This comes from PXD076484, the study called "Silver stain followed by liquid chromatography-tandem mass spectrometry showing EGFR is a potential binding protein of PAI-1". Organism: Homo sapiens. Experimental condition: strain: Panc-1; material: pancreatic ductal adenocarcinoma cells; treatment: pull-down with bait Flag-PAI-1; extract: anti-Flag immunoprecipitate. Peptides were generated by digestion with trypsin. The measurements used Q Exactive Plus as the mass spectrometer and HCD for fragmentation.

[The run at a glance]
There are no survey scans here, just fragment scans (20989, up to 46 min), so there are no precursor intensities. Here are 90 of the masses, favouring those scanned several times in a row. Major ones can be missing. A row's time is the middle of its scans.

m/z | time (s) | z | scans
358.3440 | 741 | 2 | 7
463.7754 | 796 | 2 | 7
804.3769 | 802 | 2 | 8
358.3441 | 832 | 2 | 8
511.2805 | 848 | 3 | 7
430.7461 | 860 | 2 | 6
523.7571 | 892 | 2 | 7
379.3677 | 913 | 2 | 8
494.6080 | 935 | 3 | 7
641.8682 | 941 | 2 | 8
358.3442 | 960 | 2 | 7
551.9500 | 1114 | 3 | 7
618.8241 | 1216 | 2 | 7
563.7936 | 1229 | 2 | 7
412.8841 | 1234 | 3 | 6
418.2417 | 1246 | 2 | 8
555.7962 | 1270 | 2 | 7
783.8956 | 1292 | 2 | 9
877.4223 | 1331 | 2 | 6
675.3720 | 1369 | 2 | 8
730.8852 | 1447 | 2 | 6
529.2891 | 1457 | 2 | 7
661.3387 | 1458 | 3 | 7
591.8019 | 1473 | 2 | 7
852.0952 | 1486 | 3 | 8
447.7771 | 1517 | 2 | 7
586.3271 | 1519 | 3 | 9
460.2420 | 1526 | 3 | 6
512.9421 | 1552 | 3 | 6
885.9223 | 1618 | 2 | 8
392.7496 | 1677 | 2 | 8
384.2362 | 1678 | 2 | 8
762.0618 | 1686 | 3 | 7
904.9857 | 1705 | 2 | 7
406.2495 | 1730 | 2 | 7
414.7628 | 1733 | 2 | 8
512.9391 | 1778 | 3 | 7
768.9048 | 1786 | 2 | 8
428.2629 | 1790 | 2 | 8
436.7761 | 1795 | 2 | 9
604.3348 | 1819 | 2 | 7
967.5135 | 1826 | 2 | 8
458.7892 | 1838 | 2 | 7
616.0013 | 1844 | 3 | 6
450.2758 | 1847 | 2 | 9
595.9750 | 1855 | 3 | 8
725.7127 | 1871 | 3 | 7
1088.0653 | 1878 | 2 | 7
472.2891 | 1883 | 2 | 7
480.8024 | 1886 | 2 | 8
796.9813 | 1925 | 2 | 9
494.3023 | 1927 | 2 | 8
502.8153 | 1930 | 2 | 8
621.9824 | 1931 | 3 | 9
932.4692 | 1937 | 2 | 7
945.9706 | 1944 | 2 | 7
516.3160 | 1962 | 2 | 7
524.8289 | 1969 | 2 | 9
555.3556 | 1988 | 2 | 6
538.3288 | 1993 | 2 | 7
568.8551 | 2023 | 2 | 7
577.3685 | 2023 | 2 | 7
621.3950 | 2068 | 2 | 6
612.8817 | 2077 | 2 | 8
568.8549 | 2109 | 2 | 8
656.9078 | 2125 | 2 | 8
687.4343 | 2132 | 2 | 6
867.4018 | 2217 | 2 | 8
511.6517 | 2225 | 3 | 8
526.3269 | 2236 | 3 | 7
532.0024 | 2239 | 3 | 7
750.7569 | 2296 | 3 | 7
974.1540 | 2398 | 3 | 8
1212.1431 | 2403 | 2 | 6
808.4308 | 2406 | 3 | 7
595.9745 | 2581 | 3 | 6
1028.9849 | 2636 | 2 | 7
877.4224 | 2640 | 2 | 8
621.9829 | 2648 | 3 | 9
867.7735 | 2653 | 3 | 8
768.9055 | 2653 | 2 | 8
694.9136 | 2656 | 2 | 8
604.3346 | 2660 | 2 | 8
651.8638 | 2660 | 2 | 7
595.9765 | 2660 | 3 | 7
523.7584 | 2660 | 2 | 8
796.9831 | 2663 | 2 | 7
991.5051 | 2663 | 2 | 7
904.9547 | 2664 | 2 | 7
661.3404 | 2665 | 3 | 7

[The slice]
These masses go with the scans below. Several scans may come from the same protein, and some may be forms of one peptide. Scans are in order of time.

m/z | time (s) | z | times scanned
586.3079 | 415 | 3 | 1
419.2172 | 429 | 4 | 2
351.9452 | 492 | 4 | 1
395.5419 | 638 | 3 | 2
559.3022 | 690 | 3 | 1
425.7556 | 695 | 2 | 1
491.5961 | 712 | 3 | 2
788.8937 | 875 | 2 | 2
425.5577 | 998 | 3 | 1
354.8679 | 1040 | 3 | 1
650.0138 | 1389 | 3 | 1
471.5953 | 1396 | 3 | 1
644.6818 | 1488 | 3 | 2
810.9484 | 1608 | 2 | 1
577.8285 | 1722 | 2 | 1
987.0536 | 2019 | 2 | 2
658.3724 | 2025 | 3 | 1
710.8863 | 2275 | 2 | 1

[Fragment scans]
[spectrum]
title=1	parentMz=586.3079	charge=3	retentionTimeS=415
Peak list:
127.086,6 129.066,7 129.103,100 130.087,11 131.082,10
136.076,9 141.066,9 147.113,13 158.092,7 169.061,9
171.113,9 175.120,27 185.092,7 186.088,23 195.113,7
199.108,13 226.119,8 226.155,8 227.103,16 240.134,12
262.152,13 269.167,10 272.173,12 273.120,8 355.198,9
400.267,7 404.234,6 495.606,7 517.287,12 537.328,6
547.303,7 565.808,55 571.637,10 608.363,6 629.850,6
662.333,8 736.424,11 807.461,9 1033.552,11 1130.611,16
Peak annotations: 129.066 [AG internal], 158.092 [a2], 169.061 [b2-NH3], 175.120 [y1], 185.092 [SP internal], 186.088 [b2], 195.113 [PP internal], 199.108 [PE-CO internal], 226.155 [KP internal], 227.103 [PE internal], 269.167 [y4^2+], 272.173 [y2], 273.120 [b3], 355.198 [PEK internal], 400.267 [y3], 404.234 [y8^2+], 495.606 [y14^3+], 517.287 [y10^2+], 537.328 [y4], 565.808 [y11^2+], 608.363 [y5], 629.850 [y12^2+], 736.424 [y7], 807.461 [y8], 1033.552 [y10], 1130.611 [y11]
Potential peptides:
1) ANSPEKPPEAGAAHKPR (very high)

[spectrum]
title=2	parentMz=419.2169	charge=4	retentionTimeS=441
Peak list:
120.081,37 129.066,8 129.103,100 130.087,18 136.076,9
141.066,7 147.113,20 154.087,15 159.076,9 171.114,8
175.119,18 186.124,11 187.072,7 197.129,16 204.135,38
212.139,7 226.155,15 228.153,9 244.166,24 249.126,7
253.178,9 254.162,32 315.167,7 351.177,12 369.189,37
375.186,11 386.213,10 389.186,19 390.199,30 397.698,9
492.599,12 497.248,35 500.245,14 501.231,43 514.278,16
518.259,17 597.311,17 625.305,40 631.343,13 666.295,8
Peak annotations: 120.081 [immonium F], 129.103 [y1-H2O], 130.087 [y1-NH3], 147.113 [y1], 186.124 [b2], 226.155 [y2-H2O], 244.166 [y2], 315.167 [b3], 389.186 [b7-NH3^2+], 397.698 [b7^2+], 501.231 [b5]
Potential peptides:
1) KGEADRHVFDM[+15.9949]KPK (high)

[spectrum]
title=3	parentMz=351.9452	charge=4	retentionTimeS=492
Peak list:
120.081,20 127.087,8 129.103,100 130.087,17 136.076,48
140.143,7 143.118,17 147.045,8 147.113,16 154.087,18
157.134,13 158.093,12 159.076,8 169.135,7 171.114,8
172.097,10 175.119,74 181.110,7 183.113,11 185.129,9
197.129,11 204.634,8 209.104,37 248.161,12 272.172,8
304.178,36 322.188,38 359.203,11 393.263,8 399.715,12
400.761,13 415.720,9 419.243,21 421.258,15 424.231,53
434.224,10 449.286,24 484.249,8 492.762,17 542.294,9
Peak annotations: 120.081 [immonium F], 157.134 [AL-CO internal], 158.093 [y1-NH3], 175.119 [y1], 181.110 [a2], 185.129 [AL internal], 209.104 [b2], 304.178 [b3-H2O], 322.188 [b3], 393.263 [a4], 415.720 [b8^2+], 419.243 [y3], 421.258 [b4], 424.231 [y7^2+], 484.249 [y8-NH3^2+], 492.762 [y8^2+], 542.294 [b10^2+]
Potential peptides:
1) HALVHSGQRPFR (very high)

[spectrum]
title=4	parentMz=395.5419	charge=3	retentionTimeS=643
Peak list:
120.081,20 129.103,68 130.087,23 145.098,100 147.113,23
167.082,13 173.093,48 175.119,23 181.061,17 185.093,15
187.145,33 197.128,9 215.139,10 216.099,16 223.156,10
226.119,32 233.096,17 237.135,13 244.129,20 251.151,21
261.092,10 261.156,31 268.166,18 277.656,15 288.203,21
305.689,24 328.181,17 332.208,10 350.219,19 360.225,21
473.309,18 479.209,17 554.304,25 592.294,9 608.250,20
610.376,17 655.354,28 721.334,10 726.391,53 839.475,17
Peak annotations: 129.103 [y1-H2O], 130.087 [y1-NH3], 147.113 [y1], 216.099 [b2], 244.129 [y2-NH3], 261.156 [y2], 305.689 [y5^2+], 350.219 [VHL internal], 360.225 [y3], 473.309 [y4], 610.376 [y5]
Potential peptides:
1) SQEMVHLVNK (very high)
Likely interfering peptide: TAATLATHELR, 3+, precursor 395.22. Ions: 173.093 [b2], 175.119 [y1], 288.203 [y2], 554.304 [y4], 655.354 [y5], 726.391 [y6], 839.475 [y7]

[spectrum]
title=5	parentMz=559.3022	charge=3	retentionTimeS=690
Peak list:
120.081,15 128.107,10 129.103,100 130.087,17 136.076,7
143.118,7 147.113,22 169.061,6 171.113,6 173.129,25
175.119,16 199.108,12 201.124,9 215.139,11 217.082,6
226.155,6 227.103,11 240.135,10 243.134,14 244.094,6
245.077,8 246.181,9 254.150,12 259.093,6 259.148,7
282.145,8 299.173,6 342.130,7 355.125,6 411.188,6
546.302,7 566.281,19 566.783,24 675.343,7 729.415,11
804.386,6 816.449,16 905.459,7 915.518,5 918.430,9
Peak annotations: 120.081 [immonium F], 129.103 [y1-H2O], 130.087 [y1-NH3], 147.113 [y1], 246.181 [y2], 729.415 [y6], 816.449 [y7], 915.518 [y8]
Potential peptides:
1) IKEENFVSPKEEVK (high)

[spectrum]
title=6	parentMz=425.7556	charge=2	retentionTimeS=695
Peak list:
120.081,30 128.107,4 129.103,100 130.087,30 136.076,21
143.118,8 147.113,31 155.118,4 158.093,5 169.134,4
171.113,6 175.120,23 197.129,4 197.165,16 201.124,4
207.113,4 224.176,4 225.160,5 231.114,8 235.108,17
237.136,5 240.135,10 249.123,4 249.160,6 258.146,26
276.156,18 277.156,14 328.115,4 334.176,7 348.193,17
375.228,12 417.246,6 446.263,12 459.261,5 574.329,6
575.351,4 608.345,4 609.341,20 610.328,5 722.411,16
Peak annotations: 129.103 [y1-H2O], 130.087 [y1-NH3], 136.076 [immonium Y], 147.113 [y1], 249.160 [a2], 258.146 [y2-H2O], 276.156 [y2], 277.156 [b2], 375.228 [y3], 417.246 [precursor-NH3^2+], 446.263 [y4], 459.261 [b4-NH3], 575.351 [b5]
Potential peptides:
1) IYKAVEK (very high)

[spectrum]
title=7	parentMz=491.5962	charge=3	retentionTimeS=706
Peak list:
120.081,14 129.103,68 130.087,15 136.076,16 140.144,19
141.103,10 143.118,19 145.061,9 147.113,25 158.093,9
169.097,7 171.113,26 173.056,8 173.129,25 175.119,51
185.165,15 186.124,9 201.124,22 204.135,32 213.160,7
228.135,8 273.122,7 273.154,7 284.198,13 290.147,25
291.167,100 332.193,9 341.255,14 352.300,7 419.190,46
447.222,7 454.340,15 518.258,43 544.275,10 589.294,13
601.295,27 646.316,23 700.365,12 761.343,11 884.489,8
Peak annotations: 158.093 [y1-NH3], 175.119 [y1], 228.135 [GAV internal], 273.122 [y2-NH3], 290.147 [y2], 341.255 [b3], 419.190 [y3], 454.340 [b4], 518.258 [y4], 589.294 [y5], 646.316 [y6], 761.343 [y7], 884.489 [b9]
Potential peptides:
1) KLVINSGN[+0.9840]GAVEDR (high)

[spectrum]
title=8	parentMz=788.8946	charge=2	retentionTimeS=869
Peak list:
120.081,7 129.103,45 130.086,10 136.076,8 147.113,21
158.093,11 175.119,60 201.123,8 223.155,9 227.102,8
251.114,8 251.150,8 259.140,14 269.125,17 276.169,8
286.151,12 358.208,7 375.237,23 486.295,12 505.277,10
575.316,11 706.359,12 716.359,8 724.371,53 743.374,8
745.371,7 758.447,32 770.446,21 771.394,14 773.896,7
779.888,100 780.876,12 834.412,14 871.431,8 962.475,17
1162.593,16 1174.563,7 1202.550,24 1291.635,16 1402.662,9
Peak annotations: 158.093 [y1-NH3], 175.119 [y1], 201.123 [SL internal], 259.140 [y2-NH3], 269.125 [b2-NH3], 276.169 [y2], 286.151 [b2], 358.208 [y3-NH3], 375.237 [y3], 575.316 [y5], 706.359 [y6], 724.371 [y12^2+], 743.374 [b6], 779.888 [precursor-H2O^2+], 834.412 [y7], 871.431 [b7], 962.475 [y8], 1162.593 [y10], 1174.563 [a10], 1202.550 [b10], 1291.635 [y11], 1402.662 [b12]
Potential peptides:
1) ERESLQQMAEVTR (very high)

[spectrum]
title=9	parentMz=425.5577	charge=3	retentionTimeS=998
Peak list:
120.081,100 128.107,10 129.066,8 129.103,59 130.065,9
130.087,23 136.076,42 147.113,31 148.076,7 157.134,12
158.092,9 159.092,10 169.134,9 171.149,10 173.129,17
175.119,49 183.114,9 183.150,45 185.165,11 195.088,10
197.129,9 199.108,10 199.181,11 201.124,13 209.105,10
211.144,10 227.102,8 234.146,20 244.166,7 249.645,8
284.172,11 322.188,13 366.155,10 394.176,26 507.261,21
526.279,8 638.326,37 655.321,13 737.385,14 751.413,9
Peak annotations: 120.081 [immonium F], 129.103 [y1-H2O], 130.087 [y1-NH3], 147.113 [y1], 157.134 [a2], 234.146 [y2], 322.188 [b3], 394.176 [y3], 507.261 [y4], 526.279 [b5], 655.321 [b6]
Potential peptides:
1) LAHGFEILC[+57.0215]SK (very high)

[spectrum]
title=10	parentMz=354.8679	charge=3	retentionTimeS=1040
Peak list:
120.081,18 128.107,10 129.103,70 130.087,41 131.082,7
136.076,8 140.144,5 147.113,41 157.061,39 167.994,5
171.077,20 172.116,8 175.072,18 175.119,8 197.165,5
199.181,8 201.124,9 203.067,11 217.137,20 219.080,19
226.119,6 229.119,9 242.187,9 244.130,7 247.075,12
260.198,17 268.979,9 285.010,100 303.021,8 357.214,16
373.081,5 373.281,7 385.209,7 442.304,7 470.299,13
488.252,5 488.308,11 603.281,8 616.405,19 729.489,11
Peak annotations: 129.103 [y1-H2O], 130.087 [y1-NH3], 147.113 [y1], 175.072 [a2], 203.067 [b2], 242.187 [y2-H2O], 260.198 [y2], 357.214 [LKD internal], 373.281 [y3], 470.299 [y4-H2O], 488.252 [DMLK internal], 488.308 [y4], 616.405 [y5], 729.489 [y6]
Potential peptides:
1) SDMLKDIIK (very high)

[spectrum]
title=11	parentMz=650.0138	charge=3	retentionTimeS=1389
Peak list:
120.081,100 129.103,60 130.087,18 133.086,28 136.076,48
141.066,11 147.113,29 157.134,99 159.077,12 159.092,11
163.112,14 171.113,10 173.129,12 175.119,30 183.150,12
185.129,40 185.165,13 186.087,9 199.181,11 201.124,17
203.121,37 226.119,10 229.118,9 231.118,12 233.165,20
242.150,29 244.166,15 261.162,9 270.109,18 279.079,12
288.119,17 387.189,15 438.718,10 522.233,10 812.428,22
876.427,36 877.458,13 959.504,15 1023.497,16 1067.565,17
Peak annotations: 120.081 [immonium F], 129.103 [y1-H2O], 130.087 [y1-NH3], 141.066 [GT-H2O internal], 147.113 [y1], 157.134 [a2], 159.077 [GT internal], 171.113 [LG internal], 185.129 [b2], 201.124 [EV-CO internal], 229.118 [EV internal], 233.165 [LF-CO internal], 242.150 [b3], 261.162 [LF internal], 270.109 [GTE-H2O internal], 288.119 [GTE internal], 387.189 [GTEV internal], 438.718 [y8^2+], 522.233 [y5], 812.428 [y8-CH4SO], 876.427 [y8], 959.504 [y9-CH4SO], 1023.497 [y9]
Potential peptides:
1) ALGTEVIQLFPEKGNM[+15.9949]GK (high)

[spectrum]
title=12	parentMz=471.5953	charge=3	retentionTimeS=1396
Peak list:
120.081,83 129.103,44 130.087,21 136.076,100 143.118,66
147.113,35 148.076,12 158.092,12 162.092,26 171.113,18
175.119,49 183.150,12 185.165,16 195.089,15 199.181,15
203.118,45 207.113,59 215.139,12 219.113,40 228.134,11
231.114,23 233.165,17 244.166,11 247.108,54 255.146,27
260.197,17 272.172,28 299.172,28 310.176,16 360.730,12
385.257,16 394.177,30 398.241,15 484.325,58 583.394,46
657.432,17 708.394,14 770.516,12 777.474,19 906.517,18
Peak annotations: 120.081 [immonium F], 136.076 [immonium Y], 158.092 [y1-NH3], 162.092 [a1], 175.119 [y1], 195.089 [GH internal], 219.113 [a2], 247.108 [b2], 255.146 [y2-NH3], 272.172 [y2], 360.730 [y6^2+], 385.257 [y3], 394.177 [b3], 484.325 [y4], 583.394 [y5], 777.474 [y7], 906.517 [y8]
Potential peptides:
1) [+26.0157]-YGFIEGHVVIPR (high)

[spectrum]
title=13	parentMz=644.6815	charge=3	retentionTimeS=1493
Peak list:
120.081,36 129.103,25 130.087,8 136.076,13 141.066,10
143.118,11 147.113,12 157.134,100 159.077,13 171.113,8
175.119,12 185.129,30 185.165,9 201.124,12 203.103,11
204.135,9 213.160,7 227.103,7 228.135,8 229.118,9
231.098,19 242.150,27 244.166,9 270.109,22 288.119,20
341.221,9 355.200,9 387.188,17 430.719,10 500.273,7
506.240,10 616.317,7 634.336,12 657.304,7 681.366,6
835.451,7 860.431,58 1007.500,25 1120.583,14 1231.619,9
Against scan 11, this peptide measures about 16.00 Da lighter. Recurring here: that scan's b2, b3 and y1. Moved by the same mass, divided by the ion's charge: scan 11's y5 to 506.240, y8 to 860.431, y8^2+ to 430.719, y9 to 1007.500.
Peak annotations: 120.081 [immonium F], 129.103 [y1-H2O], 130.087 [y1-NH3], 141.066 [GT-H2O internal], 143.118 [LG-CO internal], 147.113 [y1], 157.134 [a2], 159.077 [GT internal], 171.113 [LG internal], 185.129 [b2], 185.165 [VI-CO internal], 201.124 [EV-CO internal], 203.103 [TE-CO internal], 204.135 [y2], 213.160 [VI internal], 227.103 [PE internal], 229.118 [EV internal], 231.098 [TE internal], 242.150 [b3], 270.109 [GTE-H2O internal], 288.119 [GTE internal], 341.221 [VIQ internal], 355.200 [PEK internal], 387.188 [GTEV internal], 430.719 [y8^2+], 506.240 [y5], 616.317 [y11-NH3^2+], 634.336 [y6], 657.304 [PEKGNM internal], 681.366 [y12^2+], 860.431 [y8], 1007.500 [y9], 1120.583 [y10], 1231.619 [y11-NH3]
Potential peptides:
1) ALGTEVIQLFPEKGNMGK (very high)

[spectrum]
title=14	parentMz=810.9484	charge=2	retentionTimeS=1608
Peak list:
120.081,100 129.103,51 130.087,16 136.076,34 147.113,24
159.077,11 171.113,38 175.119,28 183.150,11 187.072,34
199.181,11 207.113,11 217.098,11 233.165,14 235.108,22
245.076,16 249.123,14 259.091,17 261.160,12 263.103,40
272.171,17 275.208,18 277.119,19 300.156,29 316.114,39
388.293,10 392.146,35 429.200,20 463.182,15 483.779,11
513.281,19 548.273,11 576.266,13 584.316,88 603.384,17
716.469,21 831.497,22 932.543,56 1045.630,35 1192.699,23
Peak annotations: 120.081 [immonium F], 129.103 [y1-H2O], 130.087 [y1-NH3], 147.113 [y1], 159.077 [GE-CO internal], 171.113 [b2], 187.072 [GE internal], 233.165 [FL-CO internal], 249.123 [EF-CO internal], 259.091 [EE internal], 261.160 [FL internal], 275.208 [y2], 277.119 [EF internal], 300.156 [b3], 316.114 [GEE internal], 388.293 [y3], 429.200 [b4], 463.182 [GEEF internal], 548.273 [a5], 576.266 [b5], 603.384 [y5], 716.469 [y6], 831.497 [y7], 932.543 [y8], 1045.630 [y9], 1192.699 [y10]
Potential peptides:
1) IGEEFLTDLSQLKK (very high)

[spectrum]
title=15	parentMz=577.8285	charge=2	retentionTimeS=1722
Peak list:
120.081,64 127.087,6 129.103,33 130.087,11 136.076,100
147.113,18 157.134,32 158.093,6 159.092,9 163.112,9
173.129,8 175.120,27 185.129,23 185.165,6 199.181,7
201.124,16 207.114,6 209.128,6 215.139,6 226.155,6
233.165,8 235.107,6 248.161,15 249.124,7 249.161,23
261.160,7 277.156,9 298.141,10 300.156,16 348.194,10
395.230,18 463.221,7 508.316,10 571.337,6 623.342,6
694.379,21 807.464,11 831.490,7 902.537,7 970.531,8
Peak annotations: 120.081 [immonium F], 129.103 [y1-H2O], 130.087 [y1-NH3], 136.076 [immonium Y], 147.113 [y1], 157.134 [a2], 185.129 [b2], 207.114 [AY-CO internal], 233.165 [IF-CO internal], 235.107 [AY internal], 248.161 [y2], 249.124 [FT internal], 249.161 [YL-CO internal], 261.160 [IF internal], 277.156 [YL internal], 300.156 [LAD internal], 348.194 [b3], 395.230 [y3], 463.221 [YLAD internal], 508.316 [y4], 623.342 [y5], 694.379 [y6], 807.464 [y7], 970.531 [y8]
Potential peptides:
1) LAYLADIFTK (very high)

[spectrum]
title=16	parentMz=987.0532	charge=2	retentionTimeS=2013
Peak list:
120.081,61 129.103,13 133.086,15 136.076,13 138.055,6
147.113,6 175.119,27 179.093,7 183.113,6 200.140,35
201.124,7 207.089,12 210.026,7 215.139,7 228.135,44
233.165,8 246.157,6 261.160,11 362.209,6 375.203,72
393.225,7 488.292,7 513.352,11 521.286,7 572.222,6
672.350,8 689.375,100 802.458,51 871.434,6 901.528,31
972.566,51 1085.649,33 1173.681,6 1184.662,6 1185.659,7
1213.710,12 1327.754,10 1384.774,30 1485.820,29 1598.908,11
Peak annotations: 120.081 [immonium F], 175.119 [y1], 200.140 [a2], 215.139 [LT internal], 228.135 [b2], 233.165 [LF-CO internal], 246.157 [y2], 261.160 [LF internal], 362.209 [FLT internal], 375.203 [b3], 393.225 [y3], 488.292 [b4], 521.286 [y5], 672.350 [y7-NH3], 689.375 [y7], 802.458 [y8], 871.434 [b8-NH3], 901.528 [y9], 972.566 [y10], 1085.649 [y11], 1213.710 [y12], 1327.754 [y13], 1384.774 [y14], 1485.820 [y15], 1598.908 [y16]
Potential peptides:
1) NLFLTGNQLAVLPAGAFAR (very high)

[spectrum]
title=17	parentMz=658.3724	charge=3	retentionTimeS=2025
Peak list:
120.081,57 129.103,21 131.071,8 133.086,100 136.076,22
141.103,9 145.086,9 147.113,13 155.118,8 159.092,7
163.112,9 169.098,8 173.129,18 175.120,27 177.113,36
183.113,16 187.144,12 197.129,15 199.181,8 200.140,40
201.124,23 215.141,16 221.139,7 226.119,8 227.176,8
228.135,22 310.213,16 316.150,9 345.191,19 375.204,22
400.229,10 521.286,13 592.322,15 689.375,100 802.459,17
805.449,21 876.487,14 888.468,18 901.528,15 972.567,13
Same neutral mass as scan 16, at another charge and at about the same time. Recurring here: that scan's b2, b3, y1, y5, y7, y8, y9 and y10.
Peak annotations: 120.081 [immonium F], 141.103 [PA-CO internal], 169.098 [PA internal], 175.120 [y1], 187.144 [LT-CO internal], 197.129 [LT-H2O internal], 200.140 [a2], 215.141 [LT internal], 226.119 [PAG internal], 228.135 [b2], 310.213 [VLP internal], 345.191 [y7^2+], 375.204 [b3], 521.286 [y5], 592.322 [y6], 689.375 [y7], 802.459 [y8], 888.468 [b8], 901.528 [y9], 972.567 [y10]
Potential peptides:
1) NLFLTGNQLAVLPAGAFAR (very high)

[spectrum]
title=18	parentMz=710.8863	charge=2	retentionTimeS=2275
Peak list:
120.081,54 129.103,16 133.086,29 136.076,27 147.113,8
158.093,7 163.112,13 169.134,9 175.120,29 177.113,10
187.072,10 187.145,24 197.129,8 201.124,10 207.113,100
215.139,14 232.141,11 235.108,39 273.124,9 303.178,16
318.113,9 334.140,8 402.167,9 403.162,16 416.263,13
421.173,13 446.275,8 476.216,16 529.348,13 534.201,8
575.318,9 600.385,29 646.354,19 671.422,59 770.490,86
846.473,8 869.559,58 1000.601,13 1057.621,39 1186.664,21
Peak annotations: 120.081 [immonium F], 158.093 [y1-NH3], 175.120 [y1], 187.072 [EG internal], 207.113 [a2], 232.141 [y2], 235.108 [b2], 303.178 [y3], 318.113 [EGM internal], 334.140 [FEG internal], 403.162 [b4-H2O], 416.263 [y4], 421.173 [b4], 529.348 [y5], 534.201 [b5-H2O], 600.385 [y6], 671.422 [y7], 770.490 [y8], 869.559 [y9], 1000.601 [y10], 1057.621 [y11], 1186.664 [y12]
Potential peptides:
1) SFEGMVVAALLAGR (very high)
Likely interfering peptide: TIEEVYMSSIESLAEVTAR, 3+, precursor 710.02. Ions: 215.139 [b2], 446.275 [y4], 575.318 [y5], 646.354 [y6], 846.473 [y8]

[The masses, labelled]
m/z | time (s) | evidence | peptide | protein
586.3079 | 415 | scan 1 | ANSPEKPPEAGAAHKPR | LRWD1
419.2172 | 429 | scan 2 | KGEADRHVFDM[+15.9949]KPK | GTPBP4
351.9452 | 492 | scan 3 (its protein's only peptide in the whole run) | HALVHSGQRPFR | ZNF668 (rests on one peptide)
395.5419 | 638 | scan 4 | SQEMVHLVNK | CD44
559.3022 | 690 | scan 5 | IKEENFVSPKEEVK | IGF2BP3
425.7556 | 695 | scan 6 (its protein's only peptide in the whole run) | IYKAVEK | ARID5A (rests on one peptide)
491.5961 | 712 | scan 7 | KLVINSGN[+0.9840]GAVEDR | CD44
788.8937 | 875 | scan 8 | ERESLQQMAEVTR | PRKCSH
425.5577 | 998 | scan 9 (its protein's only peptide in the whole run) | LAHGFEILC[+57.0215]SK | ECD (rests on one peptide)
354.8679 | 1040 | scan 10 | SDMLKDIIK | MAGED2
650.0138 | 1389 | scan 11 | ALGTEVIQLFPEKGNM[+15.9949]GK | AIFM1
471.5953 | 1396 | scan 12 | [+26.0157]-YGFIEGHVVIPR | CD44
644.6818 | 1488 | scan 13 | ALGTEVIQLFPEKGNMGK | AIFM1
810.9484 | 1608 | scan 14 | IGEEFLTDLSQLKK | PYGB
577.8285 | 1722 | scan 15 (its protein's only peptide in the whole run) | LAYLADIFTK | ZBED5 (rests on one peptide)
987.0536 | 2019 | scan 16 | NLFLTGNQLAVLPAGAFAR | TPBG
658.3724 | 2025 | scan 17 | NLFLTGNQLAVLPAGAFAR | TPBG
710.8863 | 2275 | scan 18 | SFEGMVVAALLAGR | TPBG

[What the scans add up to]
- Scans 4, 7 and 12: 3 peptides of CD44 antigen (CD44, P16070). These scans cover residues 79-90, 681-694 and 706-715 of its 742 residues.
- Scans 16, 17 and 18: 2 peptides of Trophoblast glycoprotein (TPBG, Q13641). These scans cover residues 95-113 and 194-207 of its 420 residues.